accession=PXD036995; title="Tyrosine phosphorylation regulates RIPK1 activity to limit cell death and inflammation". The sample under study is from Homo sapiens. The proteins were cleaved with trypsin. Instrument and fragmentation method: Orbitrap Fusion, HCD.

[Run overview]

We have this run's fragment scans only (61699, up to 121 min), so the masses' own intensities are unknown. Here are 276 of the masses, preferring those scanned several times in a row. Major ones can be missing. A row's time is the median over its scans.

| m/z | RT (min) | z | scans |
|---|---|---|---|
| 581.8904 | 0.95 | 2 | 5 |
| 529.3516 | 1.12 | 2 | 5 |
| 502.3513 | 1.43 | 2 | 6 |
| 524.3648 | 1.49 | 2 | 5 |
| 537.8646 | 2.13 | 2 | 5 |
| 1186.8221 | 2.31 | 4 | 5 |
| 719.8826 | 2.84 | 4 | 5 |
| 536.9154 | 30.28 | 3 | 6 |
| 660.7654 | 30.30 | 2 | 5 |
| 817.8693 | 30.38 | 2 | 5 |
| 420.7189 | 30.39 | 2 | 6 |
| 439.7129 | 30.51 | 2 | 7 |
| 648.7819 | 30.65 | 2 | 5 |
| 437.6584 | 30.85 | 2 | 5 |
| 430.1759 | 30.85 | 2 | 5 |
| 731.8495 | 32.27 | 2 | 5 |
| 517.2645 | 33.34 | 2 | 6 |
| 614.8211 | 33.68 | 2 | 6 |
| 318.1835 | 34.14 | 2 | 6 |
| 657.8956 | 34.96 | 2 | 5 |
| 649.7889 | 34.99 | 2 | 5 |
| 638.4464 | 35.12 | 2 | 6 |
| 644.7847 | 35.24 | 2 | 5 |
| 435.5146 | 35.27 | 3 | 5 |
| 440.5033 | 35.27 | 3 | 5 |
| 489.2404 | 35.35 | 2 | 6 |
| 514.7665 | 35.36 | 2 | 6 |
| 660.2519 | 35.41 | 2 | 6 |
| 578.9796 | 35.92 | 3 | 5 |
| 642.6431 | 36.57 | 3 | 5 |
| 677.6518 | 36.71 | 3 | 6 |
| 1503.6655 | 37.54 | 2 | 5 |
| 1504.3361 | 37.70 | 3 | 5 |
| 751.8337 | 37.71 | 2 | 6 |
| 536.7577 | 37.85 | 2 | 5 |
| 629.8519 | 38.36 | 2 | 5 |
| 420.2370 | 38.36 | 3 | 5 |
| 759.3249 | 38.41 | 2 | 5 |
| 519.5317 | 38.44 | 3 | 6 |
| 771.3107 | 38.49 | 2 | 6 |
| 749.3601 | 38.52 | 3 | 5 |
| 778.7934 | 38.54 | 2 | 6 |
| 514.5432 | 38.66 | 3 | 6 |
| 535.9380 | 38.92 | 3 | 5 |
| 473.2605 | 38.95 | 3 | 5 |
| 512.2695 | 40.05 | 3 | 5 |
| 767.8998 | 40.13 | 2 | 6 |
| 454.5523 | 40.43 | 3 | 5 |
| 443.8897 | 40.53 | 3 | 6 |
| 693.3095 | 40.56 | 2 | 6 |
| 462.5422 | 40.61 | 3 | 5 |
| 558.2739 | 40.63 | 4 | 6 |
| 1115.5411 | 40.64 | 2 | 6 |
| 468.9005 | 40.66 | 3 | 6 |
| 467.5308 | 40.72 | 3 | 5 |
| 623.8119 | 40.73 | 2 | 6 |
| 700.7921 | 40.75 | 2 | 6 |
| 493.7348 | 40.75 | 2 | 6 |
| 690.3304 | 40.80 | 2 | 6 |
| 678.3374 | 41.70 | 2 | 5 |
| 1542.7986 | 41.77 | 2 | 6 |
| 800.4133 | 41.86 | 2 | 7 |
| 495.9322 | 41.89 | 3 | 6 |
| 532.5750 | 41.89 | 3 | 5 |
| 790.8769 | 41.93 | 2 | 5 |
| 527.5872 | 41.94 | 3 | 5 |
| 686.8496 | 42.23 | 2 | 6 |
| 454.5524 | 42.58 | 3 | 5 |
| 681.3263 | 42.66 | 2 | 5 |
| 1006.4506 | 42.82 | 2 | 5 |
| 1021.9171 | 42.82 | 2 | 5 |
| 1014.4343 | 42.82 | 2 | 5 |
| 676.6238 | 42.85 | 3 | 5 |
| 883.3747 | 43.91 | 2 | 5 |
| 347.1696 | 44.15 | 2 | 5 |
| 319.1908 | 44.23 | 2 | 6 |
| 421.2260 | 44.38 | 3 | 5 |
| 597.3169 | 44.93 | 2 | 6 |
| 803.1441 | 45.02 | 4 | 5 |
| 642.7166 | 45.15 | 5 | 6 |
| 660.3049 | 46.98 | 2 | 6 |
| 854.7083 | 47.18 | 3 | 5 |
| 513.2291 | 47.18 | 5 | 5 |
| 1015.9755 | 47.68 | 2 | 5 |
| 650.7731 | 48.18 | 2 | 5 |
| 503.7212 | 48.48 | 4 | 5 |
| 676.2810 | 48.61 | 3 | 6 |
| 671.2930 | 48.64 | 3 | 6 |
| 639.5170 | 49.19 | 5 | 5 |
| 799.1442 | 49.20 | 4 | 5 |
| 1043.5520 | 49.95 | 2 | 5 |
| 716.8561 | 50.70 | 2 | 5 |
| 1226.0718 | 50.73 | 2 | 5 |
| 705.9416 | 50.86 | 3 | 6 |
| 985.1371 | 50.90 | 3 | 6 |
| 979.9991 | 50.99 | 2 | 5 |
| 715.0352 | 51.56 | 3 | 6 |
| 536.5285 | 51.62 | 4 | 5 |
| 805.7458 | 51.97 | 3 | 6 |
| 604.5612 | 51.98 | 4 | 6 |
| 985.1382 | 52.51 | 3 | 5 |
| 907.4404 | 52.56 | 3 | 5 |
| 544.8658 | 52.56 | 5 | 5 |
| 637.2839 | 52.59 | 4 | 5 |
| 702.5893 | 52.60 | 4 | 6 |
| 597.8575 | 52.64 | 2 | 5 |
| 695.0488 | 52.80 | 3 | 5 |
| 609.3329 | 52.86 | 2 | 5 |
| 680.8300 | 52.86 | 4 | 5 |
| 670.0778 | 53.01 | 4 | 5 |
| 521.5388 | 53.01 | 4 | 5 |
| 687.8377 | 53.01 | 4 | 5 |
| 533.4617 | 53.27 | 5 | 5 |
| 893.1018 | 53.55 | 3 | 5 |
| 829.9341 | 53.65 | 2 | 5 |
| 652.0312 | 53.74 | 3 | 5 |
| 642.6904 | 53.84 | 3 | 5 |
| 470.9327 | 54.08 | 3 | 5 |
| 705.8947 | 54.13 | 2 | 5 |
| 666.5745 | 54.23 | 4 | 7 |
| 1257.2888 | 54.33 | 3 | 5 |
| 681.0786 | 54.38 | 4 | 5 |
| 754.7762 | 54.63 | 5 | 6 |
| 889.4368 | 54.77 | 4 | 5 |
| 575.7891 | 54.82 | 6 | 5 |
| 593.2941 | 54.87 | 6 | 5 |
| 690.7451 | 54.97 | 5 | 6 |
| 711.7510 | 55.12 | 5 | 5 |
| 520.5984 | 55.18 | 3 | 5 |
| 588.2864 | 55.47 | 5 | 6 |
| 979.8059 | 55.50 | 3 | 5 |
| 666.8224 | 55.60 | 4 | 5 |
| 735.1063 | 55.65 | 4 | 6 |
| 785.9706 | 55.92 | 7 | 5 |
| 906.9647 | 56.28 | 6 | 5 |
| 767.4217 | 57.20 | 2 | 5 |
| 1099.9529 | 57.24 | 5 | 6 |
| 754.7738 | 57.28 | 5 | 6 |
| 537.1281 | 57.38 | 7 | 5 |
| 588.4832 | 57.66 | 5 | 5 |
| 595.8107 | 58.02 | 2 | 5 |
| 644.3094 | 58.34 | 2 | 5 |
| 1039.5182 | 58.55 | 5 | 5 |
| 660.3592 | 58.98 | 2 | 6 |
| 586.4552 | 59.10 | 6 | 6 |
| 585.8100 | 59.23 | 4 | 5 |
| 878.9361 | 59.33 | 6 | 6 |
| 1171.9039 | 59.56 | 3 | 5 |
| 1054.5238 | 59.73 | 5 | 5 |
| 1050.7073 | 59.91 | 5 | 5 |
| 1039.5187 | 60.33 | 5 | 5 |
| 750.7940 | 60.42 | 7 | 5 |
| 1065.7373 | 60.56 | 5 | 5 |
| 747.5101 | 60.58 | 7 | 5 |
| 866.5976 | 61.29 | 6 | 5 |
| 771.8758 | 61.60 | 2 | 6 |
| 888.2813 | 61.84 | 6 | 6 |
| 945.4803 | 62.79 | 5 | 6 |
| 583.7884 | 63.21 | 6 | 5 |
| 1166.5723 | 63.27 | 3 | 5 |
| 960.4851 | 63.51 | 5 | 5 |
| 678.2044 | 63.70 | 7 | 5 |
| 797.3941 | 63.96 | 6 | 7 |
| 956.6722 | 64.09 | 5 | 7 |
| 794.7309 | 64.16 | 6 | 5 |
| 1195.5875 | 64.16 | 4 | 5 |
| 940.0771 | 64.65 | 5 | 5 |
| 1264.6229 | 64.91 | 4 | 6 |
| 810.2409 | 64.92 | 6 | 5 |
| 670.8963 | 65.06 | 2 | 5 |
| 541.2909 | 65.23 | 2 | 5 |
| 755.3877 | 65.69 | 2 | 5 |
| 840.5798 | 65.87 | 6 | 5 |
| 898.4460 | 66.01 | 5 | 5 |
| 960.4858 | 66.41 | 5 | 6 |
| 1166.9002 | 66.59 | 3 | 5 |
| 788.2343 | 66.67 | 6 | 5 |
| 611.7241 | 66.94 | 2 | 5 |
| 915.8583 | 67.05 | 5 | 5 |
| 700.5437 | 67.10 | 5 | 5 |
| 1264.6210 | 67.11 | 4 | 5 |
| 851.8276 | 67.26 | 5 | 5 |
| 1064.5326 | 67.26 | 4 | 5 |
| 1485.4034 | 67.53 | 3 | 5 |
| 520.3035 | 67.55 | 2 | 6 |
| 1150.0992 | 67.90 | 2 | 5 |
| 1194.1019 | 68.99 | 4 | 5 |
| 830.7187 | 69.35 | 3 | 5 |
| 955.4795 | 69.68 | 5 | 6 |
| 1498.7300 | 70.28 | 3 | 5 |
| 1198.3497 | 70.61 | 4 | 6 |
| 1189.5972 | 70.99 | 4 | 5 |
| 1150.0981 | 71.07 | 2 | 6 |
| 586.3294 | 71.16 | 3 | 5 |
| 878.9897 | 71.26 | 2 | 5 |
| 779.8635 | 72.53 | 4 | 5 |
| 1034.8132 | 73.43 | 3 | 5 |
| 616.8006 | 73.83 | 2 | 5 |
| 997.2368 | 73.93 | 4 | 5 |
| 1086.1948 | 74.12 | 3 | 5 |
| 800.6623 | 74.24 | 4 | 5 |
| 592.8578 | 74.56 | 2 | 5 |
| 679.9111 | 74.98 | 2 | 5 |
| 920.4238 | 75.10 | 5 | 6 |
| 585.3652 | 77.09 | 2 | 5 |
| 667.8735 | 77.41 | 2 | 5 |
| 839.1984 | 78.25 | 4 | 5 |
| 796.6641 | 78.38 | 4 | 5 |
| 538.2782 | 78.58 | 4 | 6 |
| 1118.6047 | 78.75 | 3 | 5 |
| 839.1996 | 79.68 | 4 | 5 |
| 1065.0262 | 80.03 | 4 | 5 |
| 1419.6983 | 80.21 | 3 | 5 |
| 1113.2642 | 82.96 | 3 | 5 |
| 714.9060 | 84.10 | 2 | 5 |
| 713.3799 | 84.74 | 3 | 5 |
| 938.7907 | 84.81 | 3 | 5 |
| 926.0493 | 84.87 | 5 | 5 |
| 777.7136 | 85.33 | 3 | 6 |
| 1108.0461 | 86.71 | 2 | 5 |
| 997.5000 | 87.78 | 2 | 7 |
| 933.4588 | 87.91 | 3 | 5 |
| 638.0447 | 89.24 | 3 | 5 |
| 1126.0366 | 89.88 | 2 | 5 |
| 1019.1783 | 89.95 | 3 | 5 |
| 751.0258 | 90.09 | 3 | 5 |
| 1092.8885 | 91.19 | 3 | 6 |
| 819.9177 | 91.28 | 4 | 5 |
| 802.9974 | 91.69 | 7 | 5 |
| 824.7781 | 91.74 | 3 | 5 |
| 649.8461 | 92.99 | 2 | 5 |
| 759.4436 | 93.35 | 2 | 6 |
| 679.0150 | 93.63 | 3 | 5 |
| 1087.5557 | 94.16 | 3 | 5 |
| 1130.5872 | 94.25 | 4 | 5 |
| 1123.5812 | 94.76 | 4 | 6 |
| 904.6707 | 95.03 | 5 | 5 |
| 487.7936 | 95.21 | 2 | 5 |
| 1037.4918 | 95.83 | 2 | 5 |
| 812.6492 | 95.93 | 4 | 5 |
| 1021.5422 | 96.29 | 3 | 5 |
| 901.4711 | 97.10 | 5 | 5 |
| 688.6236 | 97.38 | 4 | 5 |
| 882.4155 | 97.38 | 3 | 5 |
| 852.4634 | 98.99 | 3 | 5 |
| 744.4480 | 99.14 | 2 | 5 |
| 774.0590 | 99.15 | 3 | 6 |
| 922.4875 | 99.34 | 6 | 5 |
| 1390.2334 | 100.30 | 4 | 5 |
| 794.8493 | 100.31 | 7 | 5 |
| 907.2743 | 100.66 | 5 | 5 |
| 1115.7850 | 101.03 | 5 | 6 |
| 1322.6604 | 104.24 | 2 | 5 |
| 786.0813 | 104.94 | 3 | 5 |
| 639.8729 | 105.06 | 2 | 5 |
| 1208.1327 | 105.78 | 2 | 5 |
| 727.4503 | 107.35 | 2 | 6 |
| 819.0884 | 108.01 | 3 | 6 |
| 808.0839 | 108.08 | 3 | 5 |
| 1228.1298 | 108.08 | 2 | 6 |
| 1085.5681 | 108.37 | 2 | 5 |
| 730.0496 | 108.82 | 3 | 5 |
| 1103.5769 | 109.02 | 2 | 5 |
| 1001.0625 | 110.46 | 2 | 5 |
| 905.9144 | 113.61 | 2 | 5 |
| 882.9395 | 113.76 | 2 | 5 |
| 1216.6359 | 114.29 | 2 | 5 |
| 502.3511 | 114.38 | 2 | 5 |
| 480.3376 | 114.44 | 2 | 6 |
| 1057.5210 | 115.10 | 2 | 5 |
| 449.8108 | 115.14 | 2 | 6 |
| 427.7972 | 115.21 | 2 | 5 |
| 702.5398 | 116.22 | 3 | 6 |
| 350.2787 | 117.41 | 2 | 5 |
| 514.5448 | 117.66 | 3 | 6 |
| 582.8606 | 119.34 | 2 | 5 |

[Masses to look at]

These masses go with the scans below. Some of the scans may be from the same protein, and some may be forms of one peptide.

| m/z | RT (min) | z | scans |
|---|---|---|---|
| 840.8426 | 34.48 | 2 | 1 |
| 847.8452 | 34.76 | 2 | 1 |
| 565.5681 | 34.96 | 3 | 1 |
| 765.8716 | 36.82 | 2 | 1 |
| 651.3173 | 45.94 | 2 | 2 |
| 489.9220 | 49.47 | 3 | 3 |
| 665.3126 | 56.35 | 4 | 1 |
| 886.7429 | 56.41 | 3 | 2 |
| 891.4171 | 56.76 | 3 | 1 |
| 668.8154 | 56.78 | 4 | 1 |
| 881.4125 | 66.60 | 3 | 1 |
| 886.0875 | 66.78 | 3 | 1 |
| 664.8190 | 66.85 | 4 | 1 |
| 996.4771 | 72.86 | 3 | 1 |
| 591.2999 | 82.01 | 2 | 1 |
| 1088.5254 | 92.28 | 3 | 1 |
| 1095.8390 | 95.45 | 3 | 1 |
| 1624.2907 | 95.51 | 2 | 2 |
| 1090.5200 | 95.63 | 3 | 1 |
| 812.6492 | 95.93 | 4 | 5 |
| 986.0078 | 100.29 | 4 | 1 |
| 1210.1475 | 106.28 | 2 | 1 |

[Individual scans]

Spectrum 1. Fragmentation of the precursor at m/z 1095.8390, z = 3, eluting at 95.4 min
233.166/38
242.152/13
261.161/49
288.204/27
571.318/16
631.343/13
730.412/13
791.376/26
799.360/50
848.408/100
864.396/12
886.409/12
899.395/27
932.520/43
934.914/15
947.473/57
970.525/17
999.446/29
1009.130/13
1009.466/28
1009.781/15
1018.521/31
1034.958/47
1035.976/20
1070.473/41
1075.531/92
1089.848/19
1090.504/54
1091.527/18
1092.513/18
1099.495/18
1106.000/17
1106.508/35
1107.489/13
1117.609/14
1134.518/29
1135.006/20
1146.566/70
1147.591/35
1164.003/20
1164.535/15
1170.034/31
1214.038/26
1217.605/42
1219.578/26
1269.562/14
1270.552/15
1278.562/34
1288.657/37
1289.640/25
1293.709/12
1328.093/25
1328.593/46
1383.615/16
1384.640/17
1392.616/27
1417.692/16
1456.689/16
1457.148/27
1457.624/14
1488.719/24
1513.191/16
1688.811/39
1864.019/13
Fragment matches: 233.17 a2; 242.15 int(LQ); 261.16 b2; 631.34 b5; 730.41 b6; 791.38 y8; 848.41 y9; 947.47 y10; 1009.13 y31 3+; 1009.47 y31 3+ M+1; 1018.52 y11; 1034.96 y23 2+; 1075.53 y12; 1089.85 prec-H2O 3+; 1099.50 y24 2+; 1146.57 y13; 1214.04 y26 2+; 1217.61 b10; 1269.56 y27-H2O 2+; 1278.56 y27 2+; 1288.66 y15; 1328.09 y28 2+; 1328.59 y28 2+ M+1; 1383.62 y29-H2O 2+; 1392.62 y29 2+; 1417.69 y16; 1488.72 y17; 1513.19 y31 2+; 1688.81 y19
Assignment: FLLQEVETQEGLGDAEAEAAAGAVGGGGTSAWR plus a calcium ion in place of two protons (+37.947 Da), site not determined, fairly high

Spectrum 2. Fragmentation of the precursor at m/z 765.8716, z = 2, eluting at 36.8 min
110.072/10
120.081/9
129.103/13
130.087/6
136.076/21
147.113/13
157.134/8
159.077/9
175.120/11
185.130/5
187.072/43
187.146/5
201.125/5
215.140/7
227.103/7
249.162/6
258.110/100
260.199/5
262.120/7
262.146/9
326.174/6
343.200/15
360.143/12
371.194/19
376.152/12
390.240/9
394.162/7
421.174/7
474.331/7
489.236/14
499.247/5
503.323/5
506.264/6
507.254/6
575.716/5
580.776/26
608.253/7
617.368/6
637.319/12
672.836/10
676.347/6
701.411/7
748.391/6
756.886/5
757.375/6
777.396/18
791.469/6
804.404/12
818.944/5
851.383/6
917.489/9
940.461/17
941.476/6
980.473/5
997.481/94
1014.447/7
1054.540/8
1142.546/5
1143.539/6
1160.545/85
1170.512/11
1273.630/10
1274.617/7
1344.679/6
Fragment matches: 129.10 y1-H2O; 130.09 y1-NH3; 136.08 imm(Y); 147.11 y1; 157.13 int(AL-CO); 159.08 a2; 185.13 int(AL); 187.07 b2; 258.11 b3; 343.20 a4; 371.19 b4; 390.24 y3; 499.25 y8 2+; 503.32 y4; 580.78 y9 2+; 617.37 y5; 637.32 y10 2+; 672.84 y11 2+; 777.40 y6; 940.46 y7; 997.48 y8; 1142.55 y9-H2O; 1160.55 y9; 1273.63 y10; 1344.68 y11
Assignment: GEALYGYC(+57.02)NLKDK, high

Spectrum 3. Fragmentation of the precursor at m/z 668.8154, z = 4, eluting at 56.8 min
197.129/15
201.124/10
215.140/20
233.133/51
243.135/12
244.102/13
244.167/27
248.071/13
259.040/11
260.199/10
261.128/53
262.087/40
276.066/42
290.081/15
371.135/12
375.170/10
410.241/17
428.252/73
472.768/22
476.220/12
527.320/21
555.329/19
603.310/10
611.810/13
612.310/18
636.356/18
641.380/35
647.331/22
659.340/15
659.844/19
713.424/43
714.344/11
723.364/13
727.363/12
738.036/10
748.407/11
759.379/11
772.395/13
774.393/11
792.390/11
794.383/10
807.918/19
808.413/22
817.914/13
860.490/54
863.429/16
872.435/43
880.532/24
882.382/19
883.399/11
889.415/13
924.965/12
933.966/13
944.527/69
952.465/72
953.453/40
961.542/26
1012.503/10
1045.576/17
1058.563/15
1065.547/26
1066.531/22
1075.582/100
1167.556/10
Fragment matches: 244.17 y4 2+; 248.07 a2; 260.20 y2; 276.07 b2; 472.77 y8 2+; 748.41 y6; 880.53 y8-CH4SO; 944.53 y8; 1045.58 y9
Assignment: DC(+57.02)WSTC(+71.04)TLSHDIHTPVNM(+15.99)QVLK, very low

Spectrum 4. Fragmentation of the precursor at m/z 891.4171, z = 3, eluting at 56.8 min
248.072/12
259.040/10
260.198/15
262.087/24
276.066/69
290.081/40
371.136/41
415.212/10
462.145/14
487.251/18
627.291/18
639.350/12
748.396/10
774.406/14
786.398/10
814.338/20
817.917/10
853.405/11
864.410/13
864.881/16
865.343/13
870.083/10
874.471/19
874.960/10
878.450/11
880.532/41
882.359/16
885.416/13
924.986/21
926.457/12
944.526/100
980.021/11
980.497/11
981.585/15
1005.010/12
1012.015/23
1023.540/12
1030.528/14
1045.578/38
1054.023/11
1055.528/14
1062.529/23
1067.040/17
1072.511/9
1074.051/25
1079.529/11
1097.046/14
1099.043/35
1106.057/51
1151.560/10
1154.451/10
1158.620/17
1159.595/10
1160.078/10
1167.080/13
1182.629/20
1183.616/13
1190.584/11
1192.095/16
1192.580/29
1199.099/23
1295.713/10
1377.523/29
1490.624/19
Fragment matches: 248.07 a2; 260.20 y2; 262.09 int(NM(+15.99)); 276.07 b2; 462.15 b3; 639.35 y11-H2O 2+; 748.40 y6; 774.41 y13 2+; 814.34 b13 2+; 817.92 y14 2+; 870.08 prec-CH4SO 3+; 874.47 y15 2+; 880.53 y8-CH4SO; 885.42 prec-H2O 3+; 924.99 y16 2+; 944.53 y8; 1012.02 y17 2+; 1045.58 y9; 1054.02 y18-NH3 2+; 1062.53 y18 2+; 1074.05 y19-CH4SO 2+; 1097.05 y19-H2O 2+; 1106.06 y19 2+; 1182.63 y10; 1190.58 y20-NH3 2+; 1199.10 y20 2+; 1295.71 y11; 1377.52 b11; 1490.62 b12
Assignment: DC(+57.02)WSTC(+71.04)TLSHDIHTPVNM(+15.99)QVLK, fairly high

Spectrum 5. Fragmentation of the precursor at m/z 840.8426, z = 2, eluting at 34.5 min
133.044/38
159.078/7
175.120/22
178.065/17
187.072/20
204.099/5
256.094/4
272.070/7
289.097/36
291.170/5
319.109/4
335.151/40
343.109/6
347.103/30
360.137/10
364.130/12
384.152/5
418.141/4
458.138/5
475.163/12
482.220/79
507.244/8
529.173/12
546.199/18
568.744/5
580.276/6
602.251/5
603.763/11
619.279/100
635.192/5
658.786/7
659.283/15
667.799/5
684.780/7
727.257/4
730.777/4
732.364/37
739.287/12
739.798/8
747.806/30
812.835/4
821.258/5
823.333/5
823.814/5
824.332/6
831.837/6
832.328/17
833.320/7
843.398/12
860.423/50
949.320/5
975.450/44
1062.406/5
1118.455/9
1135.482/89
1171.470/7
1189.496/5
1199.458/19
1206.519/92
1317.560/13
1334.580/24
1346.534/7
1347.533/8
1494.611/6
Fragment matches: 133.04 imm(C(cam)); 159.08 a2; 175.12 y1; 187.07 b2; 289.10 int(C(+57.02)Q); 319.11 a3; 335.15 y2; 347.10 b3; 360.14 int(C(+57.02)QA); 418.14 int(EC(+57.02)Q); 458.14 b4-NH3; 475.16 b4; 482.22 y3; 529.17 b5-NH3; 546.20 b5; 602.25 y4-NH3; 603.76 y9 2+; 619.28 y4; 658.79 y10-H2O 2+; 659.28 y10-NH3 2+; 667.80 y10 2+; 732.36 y5; 747.81 y11 2+; 821.26 b7; 831.84 prec-H2O 2+; 832.33 prec-NH3 2+; 843.40 y6-NH3; 860.42 y6; 949.32 b8; 975.45 y7; 1062.41 b9; 1118.46 y8-NH3; 1135.48 y8; 1171.47 a10; 1189.50 y9-NH3; 1199.46 b10; 1206.52 y9; 1317.56 y10-NH3; 1334.58 y10; 1346.53 b11; 1347.53 b11 M+1; 1494.61 y11
Assignment: GEC(+57.02)QAC(+57.02)DQLHFC(+57.02)R, high

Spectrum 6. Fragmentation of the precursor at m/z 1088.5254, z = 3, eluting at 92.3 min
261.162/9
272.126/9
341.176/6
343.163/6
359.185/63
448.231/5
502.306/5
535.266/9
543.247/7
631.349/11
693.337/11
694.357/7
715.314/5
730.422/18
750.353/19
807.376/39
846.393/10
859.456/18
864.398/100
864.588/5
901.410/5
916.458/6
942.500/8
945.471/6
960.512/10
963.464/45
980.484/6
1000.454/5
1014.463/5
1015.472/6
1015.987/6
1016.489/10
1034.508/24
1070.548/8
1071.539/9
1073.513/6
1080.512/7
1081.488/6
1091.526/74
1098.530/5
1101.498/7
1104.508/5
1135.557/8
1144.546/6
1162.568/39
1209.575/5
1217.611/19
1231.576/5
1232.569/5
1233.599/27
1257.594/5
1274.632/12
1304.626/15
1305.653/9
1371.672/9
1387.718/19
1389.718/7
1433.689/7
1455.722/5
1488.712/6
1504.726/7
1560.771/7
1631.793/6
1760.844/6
Against scan 1, the neutral mass is about 21.94 Da lighter. Shared peaks include that scan's b2, b5, b6 and b10.
Fragment matches: 261.16 b2; 272.13 int(AEA); 343.16 int(GLGD); 359.19 y2-H2O; 448.23 y3; 502.31 b4; 535.27 y4; 631.35 b5; 693.34 y6; 730.42 b6; 750.35 y7; 807.38 y8; 846.39 y9-H2O; 859.46 b7; 864.40 y9; 901.41 y20-H2O 2+; 942.50 b8-H2O; 945.47 y10-H2O; 960.51 b8; 963.46 y10; 1015.47 y23-NH3 2+; 1016.49 y11-H2O; 1034.51 y11; 1070.55 b9-H2O; 1071.54 b9-NH3; 1073.51 y12-H2O; 1091.53 y12; 1144.55 y13-H2O; 1162.57 y13; 1217.61 b10; 1233.60 y14; 1257.59 b11-NH3; 1274.63 b11; 1304.63 y15; 1387.72 b12; 1433.69 y16; 1504.73 y17
Assignment: FLLQEVETQEGLGDAEAEAAAGAVGGGGTSAW(+15.99)R, medium

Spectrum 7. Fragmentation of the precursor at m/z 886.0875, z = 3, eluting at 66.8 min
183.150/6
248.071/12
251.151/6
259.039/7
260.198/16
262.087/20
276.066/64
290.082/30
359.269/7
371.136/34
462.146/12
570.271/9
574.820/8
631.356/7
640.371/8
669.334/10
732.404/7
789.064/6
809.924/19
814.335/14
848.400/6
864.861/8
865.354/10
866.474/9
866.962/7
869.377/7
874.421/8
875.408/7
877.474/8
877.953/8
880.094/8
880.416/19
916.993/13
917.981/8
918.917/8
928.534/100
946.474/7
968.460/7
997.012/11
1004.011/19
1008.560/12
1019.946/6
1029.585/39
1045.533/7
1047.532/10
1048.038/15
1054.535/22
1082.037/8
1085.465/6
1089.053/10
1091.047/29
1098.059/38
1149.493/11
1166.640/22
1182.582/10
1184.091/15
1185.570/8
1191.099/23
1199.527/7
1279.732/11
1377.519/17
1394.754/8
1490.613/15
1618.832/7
Compared with scan 4, this peptide measures about 15.99 Da lighter. The peaks in common include that scan's b2, b3, b11, b12, b13 2+ and y2. Shifted by that mass: that scan's y6 to 732.40, y8 to 928.53, y9 to 1029.59, y10 to 1166.64, y11 to 1279.73.
Fragment matches: 248.07 a2; 251.15 int(IH); 260.20 y2; 276.07 b2; 359.27 y3; 462.15 b3; 570.27 int(PVNMQ); 574.82 y10-H2O 2+; 631.36 y11-H2O 2+; 640.37 y11 2+; 732.40 y6; 809.92 y14 2+; 814.34 b13 2+; 864.86 b14 2+; 866.47 y15 2+; 880.09 prec-H2O 3+; 880.42 prec-NH3 3+; 916.99 y16 2+; 928.53 y8; 1004.01 y17 2+; 1019.95 b17 2+; 1029.59 y9; 1045.53 y18-H2O 2+; 1054.54 y18 2+; 1085.47 b18 2+; 1089.05 y19-H2O 2+; 1098.06 y19 2+; 1149.49 b19 2+; 1166.64 y10; 1182.58 y20-NH3 2+; 1191.10 y20 2+; 1279.73 y11; 1377.52 b11; 1394.75 y12; 1490.61 b12; 1618.83 y14
Assignment: DC(+57.02)WSTC(+71.04)TLSHDIHTPVNMQVLK, fairly high

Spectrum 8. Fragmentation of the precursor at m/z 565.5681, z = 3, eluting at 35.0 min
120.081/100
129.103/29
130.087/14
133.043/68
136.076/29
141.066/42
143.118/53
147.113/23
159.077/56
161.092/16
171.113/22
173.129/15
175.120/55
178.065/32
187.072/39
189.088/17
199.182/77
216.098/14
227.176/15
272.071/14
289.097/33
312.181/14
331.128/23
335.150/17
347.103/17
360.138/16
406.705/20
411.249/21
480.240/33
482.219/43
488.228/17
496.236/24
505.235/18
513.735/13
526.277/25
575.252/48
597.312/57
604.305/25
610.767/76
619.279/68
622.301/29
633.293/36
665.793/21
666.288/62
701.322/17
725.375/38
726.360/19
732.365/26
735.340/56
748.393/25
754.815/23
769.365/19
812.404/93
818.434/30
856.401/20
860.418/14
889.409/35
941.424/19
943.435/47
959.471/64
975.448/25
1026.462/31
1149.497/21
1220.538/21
Relative to scan 5, the neutral mass is about 14.01 Da heavier. The peaks in common include that scan's b3, y1, y2, y3, y4, y5, y6 and y7. Moved by the same mass, divided by the ion's charge: scan 5's y8 to 1149.50, y9 to 1220.54, y9 2+ to 610.77, y11 2+ to 754.82.
Fragment matches: 120.08 imm(F); 133.04 imm(C(cam)); 159.08 a2; 175.12 y1; 187.07 b2; 335.15 y2; 347.10 b3; 360.14 int(C(+57.02)QA); 482.22 y3; 488.23 y7 2+; 526.28 int(QLHF); 575.25 y8 2+; 610.77 y9 2+; 619.28 y4; 665.79 y10-H2O 2+; 666.29 y10-NH3 2+; 732.37 y5; 754.82 y11 2+; 860.42 y6; 975.45 y7; 1149.50 y8; 1220.54 y9
Assignment: GEC(+57.02)QAC(+71.04)DQLHFC(+57.02)R, fairly high

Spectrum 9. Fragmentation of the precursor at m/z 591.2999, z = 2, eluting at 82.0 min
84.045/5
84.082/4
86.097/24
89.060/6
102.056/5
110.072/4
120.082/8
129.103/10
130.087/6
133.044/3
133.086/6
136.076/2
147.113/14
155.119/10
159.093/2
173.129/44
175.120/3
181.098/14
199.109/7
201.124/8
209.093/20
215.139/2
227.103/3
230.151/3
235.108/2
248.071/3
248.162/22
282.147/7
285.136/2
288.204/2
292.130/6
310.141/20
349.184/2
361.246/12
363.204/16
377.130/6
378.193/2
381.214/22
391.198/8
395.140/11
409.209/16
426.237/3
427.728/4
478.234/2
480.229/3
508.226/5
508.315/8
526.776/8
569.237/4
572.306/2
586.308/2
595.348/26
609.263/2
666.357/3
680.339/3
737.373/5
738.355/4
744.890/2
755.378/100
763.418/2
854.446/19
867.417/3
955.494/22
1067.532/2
Fragment matches: 84.05 imm(E-H2O); 84.08 imm(K-NH3); 86.10 imm(L/I); 102.06 a1; 120.08 imm(F); 129.10 y1-H2O; 130.09 y1-NH3; 133.04 imm(C(cam)); 147.11 y1; 173.13 int(TV-CO); 199.11 a2; 201.12 int(TV); 209.09 b2-H2O; 215.14 int(LT); 227.10 b2; 230.15 y2-H2O; 235.11 int(SF); 248.07 int(C(+57.02)S); 248.16 y2; 310.14 b3-H2O; 361.25 y3; 377.13 int(C(+57.02)SF-H2O); 378.19 y6 2+; 395.14 int(C(+57.02)SF); 409.21 b4-H2O; 427.73 y7 2+; 508.23 int(C(+57.02)SFL); 508.32 y4; 526.78 y9 2+; 569.24 b5-H2O; 595.35 y5; 737.37 y6-H2O; 738.36 y6-NH3; 755.38 y6; 854.45 y7; 955.49 y8
Assignment: EPTVC(+57.02)SFLTK, high

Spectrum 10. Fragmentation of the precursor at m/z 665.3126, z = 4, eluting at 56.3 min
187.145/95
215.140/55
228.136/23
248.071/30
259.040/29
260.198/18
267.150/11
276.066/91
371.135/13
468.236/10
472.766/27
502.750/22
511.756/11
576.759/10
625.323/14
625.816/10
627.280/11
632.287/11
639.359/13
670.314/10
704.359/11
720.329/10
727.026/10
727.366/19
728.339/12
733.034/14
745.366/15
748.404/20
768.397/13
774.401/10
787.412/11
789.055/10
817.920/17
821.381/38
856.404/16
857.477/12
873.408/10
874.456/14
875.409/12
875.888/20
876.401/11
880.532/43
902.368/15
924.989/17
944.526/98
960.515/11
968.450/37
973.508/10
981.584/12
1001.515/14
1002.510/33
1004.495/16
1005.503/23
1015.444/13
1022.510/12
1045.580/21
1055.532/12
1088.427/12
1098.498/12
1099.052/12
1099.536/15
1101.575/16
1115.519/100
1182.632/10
Against scan 4, this peptide measures about 14.01 Da lighter. The peaks in common include scan 4's y6, y8, y9, y10, y13 2+, y14 2+, y15 2+ and y16 2+. Moved by the same mass, divided by the ion's charge: scan 4's y18 2+ to 1055.53, y19 2+ to 1099.05.
Fragment matches: 248.07 a2; 260.20 y2; 276.07 b2; 472.77 y8 2+; 639.36 y11-H2O 2+; 733.03 y19 3+; 748.40 y6; 774.40 y13 2+; 817.92 y14 2+; 874.46 y15 2+; 880.53 y8-CH4SO; 924.99 y16 2+; 944.53 y8; 1045.58 y9; 1055.53 y18 2+; 1099.05 y19 2+; 1182.63 y10
Assignment: DC(+57.02)WSTC(+57.02)TLSHDIHTPVNM(+15.99)QVLK, high

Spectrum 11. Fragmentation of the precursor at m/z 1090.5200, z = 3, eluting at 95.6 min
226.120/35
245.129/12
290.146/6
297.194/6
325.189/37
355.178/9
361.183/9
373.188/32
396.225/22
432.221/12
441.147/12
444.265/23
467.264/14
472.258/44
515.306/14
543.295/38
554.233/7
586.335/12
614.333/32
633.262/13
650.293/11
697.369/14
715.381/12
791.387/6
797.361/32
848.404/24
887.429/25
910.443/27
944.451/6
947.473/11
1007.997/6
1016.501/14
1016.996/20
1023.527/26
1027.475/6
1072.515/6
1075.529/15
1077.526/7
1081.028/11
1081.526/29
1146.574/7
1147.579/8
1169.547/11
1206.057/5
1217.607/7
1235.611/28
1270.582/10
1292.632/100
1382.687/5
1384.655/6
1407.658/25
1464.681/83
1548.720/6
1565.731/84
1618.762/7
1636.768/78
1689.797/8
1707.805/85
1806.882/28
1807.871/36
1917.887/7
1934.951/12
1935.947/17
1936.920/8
Fragment matches: 614.33 b5-NH3; 791.39 y8; 848.40 y9; 947.47 y10; 1075.53 y12; 1146.57 y13; 1147.58 y13 M+1; 1206.06 y26 2+; 1217.61 b10; 1270.58 y27 2+; 1384.66 y29 2+
Assignment: FLLQEVETQEGLGDAEAEAAAGAVGGGGTSAWR and a sodium ion in place of a proton (+21.982 Da), position not fixed by the fragments, low

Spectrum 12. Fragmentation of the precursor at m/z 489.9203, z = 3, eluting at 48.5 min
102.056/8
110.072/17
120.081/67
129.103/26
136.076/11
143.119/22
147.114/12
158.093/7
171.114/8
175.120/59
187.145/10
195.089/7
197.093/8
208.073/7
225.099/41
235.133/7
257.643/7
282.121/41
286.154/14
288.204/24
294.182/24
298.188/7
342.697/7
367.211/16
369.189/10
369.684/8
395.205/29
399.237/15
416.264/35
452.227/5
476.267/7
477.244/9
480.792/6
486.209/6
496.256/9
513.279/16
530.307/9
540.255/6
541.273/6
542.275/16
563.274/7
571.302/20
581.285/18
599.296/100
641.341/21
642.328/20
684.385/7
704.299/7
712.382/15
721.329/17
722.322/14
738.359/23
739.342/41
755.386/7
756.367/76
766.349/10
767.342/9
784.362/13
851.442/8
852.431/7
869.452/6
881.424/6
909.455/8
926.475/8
Fragment matches: 102.06 imm(E); 110.07 imm(H); 120.08 imm(F); 143.12 int(GL-CO); 158.09 y1-NH3; 171.11 int(GL); 175.12 y1; 195.09 int(HG); 225.10 b2; 282.12 b3; 288.20 y2; 367.21 a4; 369.68 y6-H2O 2+; 395.21 b4; 399.24 y3-NH3; 416.26 y3; 496.26 y4-NH3; 513.28 y4; 542.28 b5; 571.30 a6; 581.29 b6-H2O; 599.30 b6; 642.33 y5; 684.39 a7; 712.38 b7; 738.36 y6-H2O; 739.34 y6-NH3; 756.37 y6; 851.44 y7-H2O; 852.43 y7-NH3; 869.45 y7; 909.46 y8-NH3; 926.48 y8
Assignment: SHGLFGLNEN(-17.03)QLR, low; else SHGLFGLN(-17.03)ENQLR, very low; else SHGLFGLNENQ(-17.03)LR, very low
Positional isomers that this scan does not fully resolve.

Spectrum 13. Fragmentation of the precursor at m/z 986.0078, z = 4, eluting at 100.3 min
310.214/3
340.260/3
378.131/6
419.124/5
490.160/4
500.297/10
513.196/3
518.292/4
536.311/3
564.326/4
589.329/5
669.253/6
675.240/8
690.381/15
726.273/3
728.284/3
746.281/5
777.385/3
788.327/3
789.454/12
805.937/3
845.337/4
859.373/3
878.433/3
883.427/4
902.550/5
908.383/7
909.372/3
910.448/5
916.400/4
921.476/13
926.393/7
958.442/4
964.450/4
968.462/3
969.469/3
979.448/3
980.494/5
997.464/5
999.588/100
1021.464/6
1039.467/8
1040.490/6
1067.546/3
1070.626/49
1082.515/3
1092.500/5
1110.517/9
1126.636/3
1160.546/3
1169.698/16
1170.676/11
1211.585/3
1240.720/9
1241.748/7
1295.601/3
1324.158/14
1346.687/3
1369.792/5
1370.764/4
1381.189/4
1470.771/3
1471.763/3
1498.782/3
Fragment matches: 340.26 b3; 777.39 y6; 878.43 y15-NH3 2+; 968.46 y16 2+; 979.45 y8-H2O; 997.46 y8; 1067.55 b9; 1082.52 y27 3+; 1160.55 y9; 1324.16 y22 2+
Assignment: ILLLQNDPC(+57.02)LLPEVC(+57.02)LLYNKGEALYGYC(+57.02)NLKDK via the M+1 peak, very low; else ILLLQN(+0.98)DPC(+57.02)LLPEVC(+57.02)LLYNKGEALYGYC(+57.02)NLKDK, very low; else ILLLQNDPC(+57.02)LLPEVC(+57.02)LLYN(+0.98)KGEALYGYC(+57.02)NLKDK, very low

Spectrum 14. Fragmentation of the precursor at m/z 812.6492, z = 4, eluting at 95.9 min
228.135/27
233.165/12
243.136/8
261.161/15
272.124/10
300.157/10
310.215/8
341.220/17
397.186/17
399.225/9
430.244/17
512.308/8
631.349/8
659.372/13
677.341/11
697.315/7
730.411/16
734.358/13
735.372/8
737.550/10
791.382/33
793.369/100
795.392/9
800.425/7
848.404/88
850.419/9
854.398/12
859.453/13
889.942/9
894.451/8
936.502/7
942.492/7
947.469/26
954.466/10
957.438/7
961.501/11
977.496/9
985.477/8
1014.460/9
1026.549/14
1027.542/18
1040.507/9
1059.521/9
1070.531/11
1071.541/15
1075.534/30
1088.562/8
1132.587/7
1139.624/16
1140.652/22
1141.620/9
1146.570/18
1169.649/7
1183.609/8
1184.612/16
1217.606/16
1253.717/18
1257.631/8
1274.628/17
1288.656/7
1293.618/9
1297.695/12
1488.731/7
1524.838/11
Relative to scan 1, this peptide measures about 37.93 Da lighter. Recurring here: that scan's b10, y8, y9, y10, y12, y13, y15 and y17.
Fragment matches: 228.14 int(GLG); 233.17 a2; 261.16 b2; 272.12 int(AEA); 300.16 int(EGL); 631.35 b5; 677.34 y6; 730.41 b6; 734.36 y7; 791.38 y8; 848.40 y9; 859.45 b7; 942.49 b8-H2O; 947.47 y10; 1071.54 b9-NH3; 1075.53 y12; 1088.56 b9; 1146.57 y13; 1217.61 b10; 1274.63 b11; 1288.66 y15; 1488.73 y17
Assignment: FLLQEVETQEGLGDAEAEAAAGAVGGGGTSAWR, high
Likely interfering peptide: VLDALFPC(+57.02)VQGGTTAIPGAFGC(+57.02)GK (3+), giving 399.23 b4; 512.31 b5; 793.37 y8; 977.50 y10; 1257.63 b12

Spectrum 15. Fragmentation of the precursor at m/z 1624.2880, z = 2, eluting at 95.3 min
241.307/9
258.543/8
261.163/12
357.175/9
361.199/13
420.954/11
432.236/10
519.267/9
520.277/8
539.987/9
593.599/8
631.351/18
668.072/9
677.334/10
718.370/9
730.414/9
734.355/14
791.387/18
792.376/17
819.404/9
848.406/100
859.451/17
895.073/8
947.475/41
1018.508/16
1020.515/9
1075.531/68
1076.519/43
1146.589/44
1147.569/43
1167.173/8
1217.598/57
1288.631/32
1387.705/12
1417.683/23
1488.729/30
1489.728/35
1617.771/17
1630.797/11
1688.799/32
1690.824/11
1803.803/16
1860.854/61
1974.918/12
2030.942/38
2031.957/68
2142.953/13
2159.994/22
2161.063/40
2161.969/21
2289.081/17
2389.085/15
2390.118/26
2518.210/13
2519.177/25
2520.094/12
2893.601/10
The same neutral mass as scan 14, at another charge. Recurring here: that scan's y6, y7, y8, y9, y10, y12, y15 and y17.
Fragment matches: 261.16 b2; 357.18 int(QEV); 361.20 y2; 432.24 y3; 519.27 y4; 631.35 b5; 677.33 y6; 730.41 b6; 734.36 y7; 791.39 y8; 848.41 y9; 859.45 b7; 947.48 y10; 1018.51 y11; 1075.53 y12; 1217.60 b10; 1288.63 y15; 1387.71 b12; 1417.68 y16; 1488.73 y17; 1489.73 y17 M+1; 1617.77 y18; 1630.80 b15; 1688.80 y19; 1803.80 y20; 1860.85 y21; 2030.94 b19; 2031.96 b19 M+1; 2142.95 y24-NH3; 2159.99 y24; 2389.09 y26
Assignment: FLLQEVETQEGLGDAEAEAAAGAVGGGGTSAWR, high

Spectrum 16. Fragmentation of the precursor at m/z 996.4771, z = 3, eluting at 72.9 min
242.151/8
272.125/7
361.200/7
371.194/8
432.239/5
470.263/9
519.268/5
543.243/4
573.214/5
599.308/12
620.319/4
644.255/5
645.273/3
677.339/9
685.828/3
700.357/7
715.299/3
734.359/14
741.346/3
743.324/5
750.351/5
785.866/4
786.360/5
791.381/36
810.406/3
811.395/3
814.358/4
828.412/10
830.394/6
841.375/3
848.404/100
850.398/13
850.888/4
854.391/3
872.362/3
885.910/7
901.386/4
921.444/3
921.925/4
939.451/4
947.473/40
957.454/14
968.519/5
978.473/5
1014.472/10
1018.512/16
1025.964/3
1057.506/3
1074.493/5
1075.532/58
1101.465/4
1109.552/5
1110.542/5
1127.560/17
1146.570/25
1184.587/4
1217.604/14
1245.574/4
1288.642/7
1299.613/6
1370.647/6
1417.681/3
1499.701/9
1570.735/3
Compared with scan 15, the neutral mass is about 260.15 Da lighter. Shared peaks include that scan's y7, y8, y9, y10, y11, y12, y15 and y16. Shifted by that mass: scan 15's b5 to 371.19 (b3 here), b6 to 470.26 (b4 here), b7 to 599.31 (b5 here), b10 to 957.45 (b8 here), b12 to 1127.56 (b10 here).
Fragment matches: 242.15 b2; 272.13 int(AEA); 361.20 y2; 371.19 b3; 432.24 y3; 470.26 b4; 519.27 y4; 599.31 b5; 620.32 y5; 677.34 y6; 700.36 b6; 734.36 y7; 791.38 y8; 810.41 b7-H2O; 811.40 b7-NH3; 828.41 b7; 830.39 y9-H2O; 848.40 y9; 921.93 y21-H2O 2+; 939.45 b8-H2O; 947.47 y10; 957.45 b8; 978.47 y22-H2O 2+; 1014.47 b9; 1018.51 y11; 1075.53 y12; 1109.55 b10-H2O; 1110.54 b10-NH3; 1127.56 b10; 1146.57 y13; 1184.59 b11; 1217.60 y14; 1288.64 y15; 1299.61 b12; 1370.65 b13; 1417.68 y16; 1499.70 b14; 1570.74 b15
Assignment: LQEVETQEGLGDAEAEAAAGAVGGGGTSAWR, high

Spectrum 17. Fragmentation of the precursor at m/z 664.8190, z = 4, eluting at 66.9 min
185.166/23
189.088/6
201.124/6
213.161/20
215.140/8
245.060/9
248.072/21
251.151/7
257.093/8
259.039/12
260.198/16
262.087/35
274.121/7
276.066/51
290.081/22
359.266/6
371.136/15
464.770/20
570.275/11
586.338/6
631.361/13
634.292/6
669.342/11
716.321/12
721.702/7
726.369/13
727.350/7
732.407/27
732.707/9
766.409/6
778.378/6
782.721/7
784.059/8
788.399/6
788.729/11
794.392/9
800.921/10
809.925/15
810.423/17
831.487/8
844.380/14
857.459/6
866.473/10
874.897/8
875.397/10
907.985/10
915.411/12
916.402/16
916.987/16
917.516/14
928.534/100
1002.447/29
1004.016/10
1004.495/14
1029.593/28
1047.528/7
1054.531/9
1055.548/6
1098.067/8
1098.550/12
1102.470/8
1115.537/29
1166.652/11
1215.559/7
Same neutral mass as scan 7, at another charge and at about the same time. Shared peaks include that scan's y9, y10, y14 2+, y15 2+, y16 2+, y17 2+, y18 2+ and y19 2+.
Fragment matches: 185.17 int(VL-CO); 189.09 int(ST); 201.12 int(LS); 213.16 int(VL); 215.14 int(TL); 248.07 a2; 251.15 int(IH); 260.20 y2; 274.12 int(WS); 276.07 b2; 359.27 y3; 464.77 y8 2+; 570.28 int(PVNMQ); 631.36 y11-H2O 2+; 669.34 int(PVNMQV); 732.41 y6; 766.41 y13 2+; 794.39 y20 3+; 800.92 y14-H2O 2+; 809.93 y14 2+; 810.42 y14 2+ M+1; 831.49 y7; 857.46 y15-H2O 2+; 866.47 y15 2+; 907.99 y16-H2O 2+; 916.99 y16 2+; 928.53 y8; 1004.02 y17 2+; 1029.59 y9; 1054.53 y18 2+; 1098.07 y19 2+; 1166.65 y10
Assignment: DC(+57.02)WSTC(+71.04)TLSHDIHTPVNMQVLK, fairly high

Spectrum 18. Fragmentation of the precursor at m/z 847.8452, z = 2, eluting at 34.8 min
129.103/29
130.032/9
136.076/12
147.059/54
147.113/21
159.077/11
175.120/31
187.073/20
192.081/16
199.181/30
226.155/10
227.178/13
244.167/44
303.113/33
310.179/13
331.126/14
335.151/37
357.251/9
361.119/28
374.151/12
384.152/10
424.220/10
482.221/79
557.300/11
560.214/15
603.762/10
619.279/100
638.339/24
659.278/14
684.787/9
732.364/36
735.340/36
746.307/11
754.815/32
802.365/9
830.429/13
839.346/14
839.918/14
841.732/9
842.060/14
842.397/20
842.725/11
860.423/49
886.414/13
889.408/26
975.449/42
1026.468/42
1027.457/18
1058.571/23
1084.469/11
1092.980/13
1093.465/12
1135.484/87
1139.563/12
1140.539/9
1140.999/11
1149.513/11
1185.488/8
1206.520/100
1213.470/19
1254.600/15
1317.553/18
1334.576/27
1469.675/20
Same neutral mass as scan 8, at another charge and at about the same time. A modification may sit on another residue here, which would move the fragments between the two sites. Recurring here: scan 8's y1, y2, y3, y4, y5, y6, y7 and y11 2+.
Fragment matches: 159.08 a2; 175.12 y1; 187.07 b2; 303.11 int(C(+71.04)Q); 335.15 y2; 361.12 b3; 374.15 int(C(+71.04)QA); 482.22 y3; 560.21 b5; 603.76 y9 2+; 619.28 y4; 659.28 y10-NH3 2+; 732.36 y5; 746.31 y11-NH3 2+; 754.82 y11 2+; 860.42 y6; 975.45 y7; 1135.48 y8; 1185.49 a10; 1206.52 y9; 1213.47 b10; 1317.55 y10-NH3; 1334.58 y10
Assignment: GEC(+71.04)QAC(+57.02)DQLHFC(+57.02)R, fairly high

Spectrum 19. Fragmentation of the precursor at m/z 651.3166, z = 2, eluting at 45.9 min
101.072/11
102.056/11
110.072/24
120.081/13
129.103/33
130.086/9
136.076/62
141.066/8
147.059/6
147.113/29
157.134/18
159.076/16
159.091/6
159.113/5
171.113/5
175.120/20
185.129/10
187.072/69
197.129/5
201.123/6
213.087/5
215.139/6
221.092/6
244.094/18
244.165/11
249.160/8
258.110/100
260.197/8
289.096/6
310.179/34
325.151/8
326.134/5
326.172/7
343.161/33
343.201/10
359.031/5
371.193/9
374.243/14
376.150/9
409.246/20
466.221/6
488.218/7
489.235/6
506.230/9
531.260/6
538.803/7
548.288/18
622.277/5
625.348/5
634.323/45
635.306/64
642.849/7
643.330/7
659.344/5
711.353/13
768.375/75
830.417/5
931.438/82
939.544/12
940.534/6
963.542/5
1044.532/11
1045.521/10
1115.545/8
Against scan 2, the neutral mass is about 229.11 Da lighter. Shared peaks include scan 2's b2, b3, b4 and y1. Shifted by that mass, divided by the ion's charge: that scan's y6 to 548.29 (y4 here), y7 to 711.35 (y5 here), y8 to 768.38 (y6 here), y9 to 931.44 (y7 here), y9 2+ to 466.22 (y7 2+ here).
Fragment matches: 102.06 imm(E); 129.10 y1-H2O; 130.09 y1-NH3; 136.08 imm(Y); 147.11 y1; 157.13 int(AL-CO); 159.08 a2; 185.13 int(AL); 187.07 b2; 221.09 int(YG); 258.11 b3; 260.20 y2; 289.10 int(C(+71.04)N); 343.20 a4; 371.19 b4; 374.24 y3; 466.22 y7 2+; 531.26 y4-NH3; 548.29 y4; 711.35 y5; 768.38 y6; 931.44 y7; 1044.53 y8
Assignment: GEALYGYC(+71.04)NLK, fairly high

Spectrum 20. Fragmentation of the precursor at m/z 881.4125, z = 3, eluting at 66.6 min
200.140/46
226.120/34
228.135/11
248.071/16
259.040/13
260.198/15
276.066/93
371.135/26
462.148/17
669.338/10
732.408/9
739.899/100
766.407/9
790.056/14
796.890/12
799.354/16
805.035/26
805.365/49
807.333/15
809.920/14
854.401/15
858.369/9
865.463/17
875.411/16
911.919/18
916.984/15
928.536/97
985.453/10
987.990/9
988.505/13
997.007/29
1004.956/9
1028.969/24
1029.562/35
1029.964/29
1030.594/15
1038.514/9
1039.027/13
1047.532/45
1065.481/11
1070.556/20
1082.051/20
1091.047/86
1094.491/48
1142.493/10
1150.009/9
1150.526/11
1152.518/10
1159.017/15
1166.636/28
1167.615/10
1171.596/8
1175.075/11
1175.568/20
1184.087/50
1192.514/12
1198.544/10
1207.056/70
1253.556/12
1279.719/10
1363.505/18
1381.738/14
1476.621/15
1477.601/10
Compared with scan 7, this peptide measures about 14.02 Da lighter. Shared peaks include scan 7's b3, y2, y6, y8, y10, y11, y14 2+ and y16 2+. Shifted by that mass, divided by the ion's charge: that scan's b11 to 1363.51, b13 2+ to 807.33, b19 2+ to 1142.49, y17 2+ to 997.01, y18 2+ to 1047.53.
Fragment matches: 200.14 int(QV-CO); 228.14 int(QV); 248.07 a2; 260.20 y2; 276.07 b2; 462.15 b3; 669.34 int(PVNMQV); 732.41 y6; 766.41 y13 2+; 807.33 b13 2+; 809.92 y14 2+; 875.41 prec-H2O 3+; 916.98 y16 2+; 928.54 y8; 987.99 y17-H2O 2+; 988.51 y17-NH3 2+; 997.01 y17 2+; 1038.51 y18-H2O 2+; 1039.03 y18-NH3 2+; 1047.53 y18 2+; 1082.05 y19-H2O 2+; 1091.05 y19 2+; 1142.49 b19 2+; 1166.64 y10; 1175.08 y20-H2O 2+; 1175.57 y20-NH3 2+; 1184.09 y20 2+; 1279.72 y11; 1363.51 b11
Assignment: DC(+57.02)WSTC(+57.02)TLSHDIHTPVNMQVLK, high

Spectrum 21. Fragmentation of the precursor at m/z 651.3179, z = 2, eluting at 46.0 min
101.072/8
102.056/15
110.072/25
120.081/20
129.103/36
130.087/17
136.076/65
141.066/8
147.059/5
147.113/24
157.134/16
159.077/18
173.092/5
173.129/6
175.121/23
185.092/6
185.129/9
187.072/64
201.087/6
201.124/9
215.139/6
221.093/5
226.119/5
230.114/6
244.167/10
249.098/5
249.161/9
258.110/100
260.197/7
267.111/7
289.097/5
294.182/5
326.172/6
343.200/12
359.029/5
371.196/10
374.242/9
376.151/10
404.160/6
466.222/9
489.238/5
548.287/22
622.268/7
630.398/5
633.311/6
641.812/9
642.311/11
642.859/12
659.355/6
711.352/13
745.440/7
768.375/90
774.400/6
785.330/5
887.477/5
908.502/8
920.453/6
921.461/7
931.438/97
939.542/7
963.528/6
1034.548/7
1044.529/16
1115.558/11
Same precursor as scan 19 and at about the same time. Shared peaks include that scan's y2, y3, y4, y5, y6, y7, y7 2+ and y8.
Fragment matches: 102.06 imm(E); 129.10 y1-H2O; 130.09 y1-NH3; 136.08 imm(Y); 147.11 y1; 157.13 int(AL-CO); 159.08 a2; 173.09 int(EA-CO); 185.13 int(AL); 187.07 b2; 201.09 int(EA); 221.09 int(YG); 230.11 a3; 258.11 b3; 260.20 y2; 289.10 int(C(+71.04)N); 343.20 a4; 371.20 b4; 374.24 y3; 466.22 y7 2+; 548.29 y4; 642.31 prec-H2O 2+; 711.35 y5; 768.38 y6; 931.44 y7; 1044.53 y8; 1115.56 y9
Assignment: GEALYGYC(+71.04)NLK, fairly high

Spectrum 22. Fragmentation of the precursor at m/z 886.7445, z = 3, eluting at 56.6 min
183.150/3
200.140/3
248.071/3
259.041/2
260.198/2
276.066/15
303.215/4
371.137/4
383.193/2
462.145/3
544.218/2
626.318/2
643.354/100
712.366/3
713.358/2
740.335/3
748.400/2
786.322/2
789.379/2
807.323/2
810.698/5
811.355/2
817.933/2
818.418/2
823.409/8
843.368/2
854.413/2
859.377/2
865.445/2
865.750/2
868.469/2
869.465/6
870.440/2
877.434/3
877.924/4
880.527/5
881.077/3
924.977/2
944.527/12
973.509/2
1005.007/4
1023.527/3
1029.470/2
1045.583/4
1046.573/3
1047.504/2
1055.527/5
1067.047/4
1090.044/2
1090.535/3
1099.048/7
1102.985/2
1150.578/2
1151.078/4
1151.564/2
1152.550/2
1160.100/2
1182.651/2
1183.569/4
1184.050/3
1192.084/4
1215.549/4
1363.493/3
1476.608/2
Same neutral mass as scan 10, at another charge and at about the same time. The peaks in common include scan 10's y6, y8, y9, y10, y14 2+, y16 2+, y18 2+ and y19 2+.
Fragment matches: 248.07 a2; 260.20 y2; 276.07 b2; 462.15 b3; 748.40 y6; 807.32 b13 2+; 817.93 y14 2+; 865.45 y15-H2O 2+; 880.53 y8-CH4SO; 881.08 prec-NH3 3+; 924.98 y16 2+; 944.53 y8; 1005.01 y17 2+; 1023.53 y18-CH4SO 2+; 1045.58 y9; 1055.53 y18 2+; 1067.05 y19-CH4SO 2+; 1090.04 y19-H2O 2+; 1090.54 y19-NH3 2+; 1099.05 y19 2+; 1182.65 y10; 1183.57 y20-NH3 2+; 1192.08 y20 2+; 1363.49 b11; 1476.61 b12
Assignment: DC(+57.02)WSTC(+57.02)TLSHDIHTPVNM(+15.99)QVLK, high

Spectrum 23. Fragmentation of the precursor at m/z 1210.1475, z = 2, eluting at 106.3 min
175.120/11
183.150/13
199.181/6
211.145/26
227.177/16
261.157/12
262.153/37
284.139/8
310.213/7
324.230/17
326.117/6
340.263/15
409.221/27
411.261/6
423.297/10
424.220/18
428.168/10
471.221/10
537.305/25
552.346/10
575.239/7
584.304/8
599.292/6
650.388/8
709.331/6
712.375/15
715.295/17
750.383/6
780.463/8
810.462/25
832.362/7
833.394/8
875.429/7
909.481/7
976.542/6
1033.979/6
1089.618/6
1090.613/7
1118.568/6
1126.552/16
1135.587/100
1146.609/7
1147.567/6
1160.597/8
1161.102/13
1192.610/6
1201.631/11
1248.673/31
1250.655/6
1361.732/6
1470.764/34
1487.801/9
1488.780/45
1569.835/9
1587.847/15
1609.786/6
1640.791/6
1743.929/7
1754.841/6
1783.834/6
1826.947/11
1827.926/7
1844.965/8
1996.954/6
Fragment matches: 199.18 a2; 227.18 b2; 261.16 y2; 324.23 int(LLP); 340.26 b3; 424.22 y3; 471.22 int(LQND); 537.31 y4; 599.29 int(PEVC(+57.02)L); 650.39 y5; 712.38 int(PEVC(+57.02)LL); 810.46 b7; 909.48 y7; 1118.57 y9-NH3; 1135.59 y9; 1201.63 prec-NH3 2+; 1248.67 y10; 1361.73 y11; 1609.79 y13
Assignment: ILLLQNDPC(+47.98)LLPEVC(+57.02)LLYNK, fairly high

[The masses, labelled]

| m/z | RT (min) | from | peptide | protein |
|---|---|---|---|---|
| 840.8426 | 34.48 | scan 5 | GEC(+57.02)QAC(+57.02)DQLHFC(+57.02)R | ZC3HAV1L |
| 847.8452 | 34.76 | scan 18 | GEC(+71.04)QAC(+57.02)DQLHFC(+57.02)R | ZC3HAV1L |
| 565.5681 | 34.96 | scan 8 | GEC(+57.02)QAC(+71.04)DQLHFC(+57.02)R | ZC3HAV1L |
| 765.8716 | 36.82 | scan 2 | GEALYGYC(+57.02)NLKDK | ZC3HAV1L |
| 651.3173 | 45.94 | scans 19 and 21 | GEALYGYC(+71.04)NLK | ZC3HAV1L |
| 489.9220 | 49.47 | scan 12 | SHGLFGLNEN(-17.03)QLR (only a guess) | ZC3HAV1L, if the peptide is right |
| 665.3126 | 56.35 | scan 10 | DC(+57.02)WSTC(+57.02)TLSHDIHTPVNM(+15.99)QVLK | ZC3HAV1L |
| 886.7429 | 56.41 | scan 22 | DC(+57.02)WSTC(+57.02)TLSHDIHTPVNM(+15.99)QVLK | ZC3HAV1L |
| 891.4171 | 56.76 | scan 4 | DC(+57.02)WSTC(+71.04)TLSHDIHTPVNM(+15.99)QVLK | ZC3HAV1L |
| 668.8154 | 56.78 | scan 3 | DC(+57.02)WSTC(+71.04)TLSHDIHTPVNM(+15.99)QVLK (only a guess) | ZC3HAV1L, if the peptide is right |
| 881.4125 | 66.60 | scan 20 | DC(+57.02)WSTC(+57.02)TLSHDIHTPVNMQVLK | ZC3HAV1L |
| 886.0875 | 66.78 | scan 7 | DC(+57.02)WSTC(+71.04)TLSHDIHTPVNMQVLK | ZC3HAV1L |
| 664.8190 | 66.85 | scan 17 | DC(+57.02)WSTC(+71.04)TLSHDIHTPVNMQVLK | ZC3HAV1L |
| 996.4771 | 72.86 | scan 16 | LQEVETQEGLGDAEAEAAAGAVGGGGTSAWR | ZC3HAV1L |
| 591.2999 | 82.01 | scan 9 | EPTVC(+57.02)SFLTK | ZC3HAV1L |
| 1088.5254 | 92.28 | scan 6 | FLLQEVETQEGLGDAEAEAAAGAVGGGGTSAW(+15.99)R (uncertain) | ZC3HAV1L, if the peptide is right |
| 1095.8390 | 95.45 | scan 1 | FLLQEVETQEGLGDAEAEAAAGAVGGGGTSAWR plus a calcium ion in place of two protons (+37.947 Da), site not determined | ZC3HAV1L |
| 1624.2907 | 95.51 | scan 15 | FLLQEVETQEGLGDAEAEAAAGAVGGGGTSAWR | ZC3HAV1L |
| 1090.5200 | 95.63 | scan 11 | FLLQEVETQEGLGDAEAEAAAGAVGGGGTSAWR, carrying a sodium ion in place of a proton (+21.982 Da) at an undetermined site (only a guess) | ZC3HAV1L, if the peptide is right |
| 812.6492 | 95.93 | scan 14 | FLLQEVETQEGLGDAEAEAAAGAVGGGGTSAWR | ZC3HAV1L |
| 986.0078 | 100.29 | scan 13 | ILLLQNDPC(+57.02)LLPEVC(+57.02)LLYNKGEALYGYC(+57.02)NLKDK via the M+1 peak (only a guess) | ZC3HAV1L, if the peptide is right |
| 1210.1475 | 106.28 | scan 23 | ILLLQNDPC(+47.98)LLPEVC(+57.02)LLYNK | ZC3HAV1L |

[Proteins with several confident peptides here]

- Scans 1, 2, 4, 5, 7, 8, 9, 10, 14, 15, 16, 17, 18, 19, 20, 21, 22 and 23: 8 peptides of Zinc finger CCCH-type antiviral protein 1-like (ZC3HAV1L, Q96H79). These scans cover residues 3-12, 49-81, 97-109, 120-141 and 155-187 of its 300 residues. Scans 3, 6, 11, 12 and 13 may belong here too.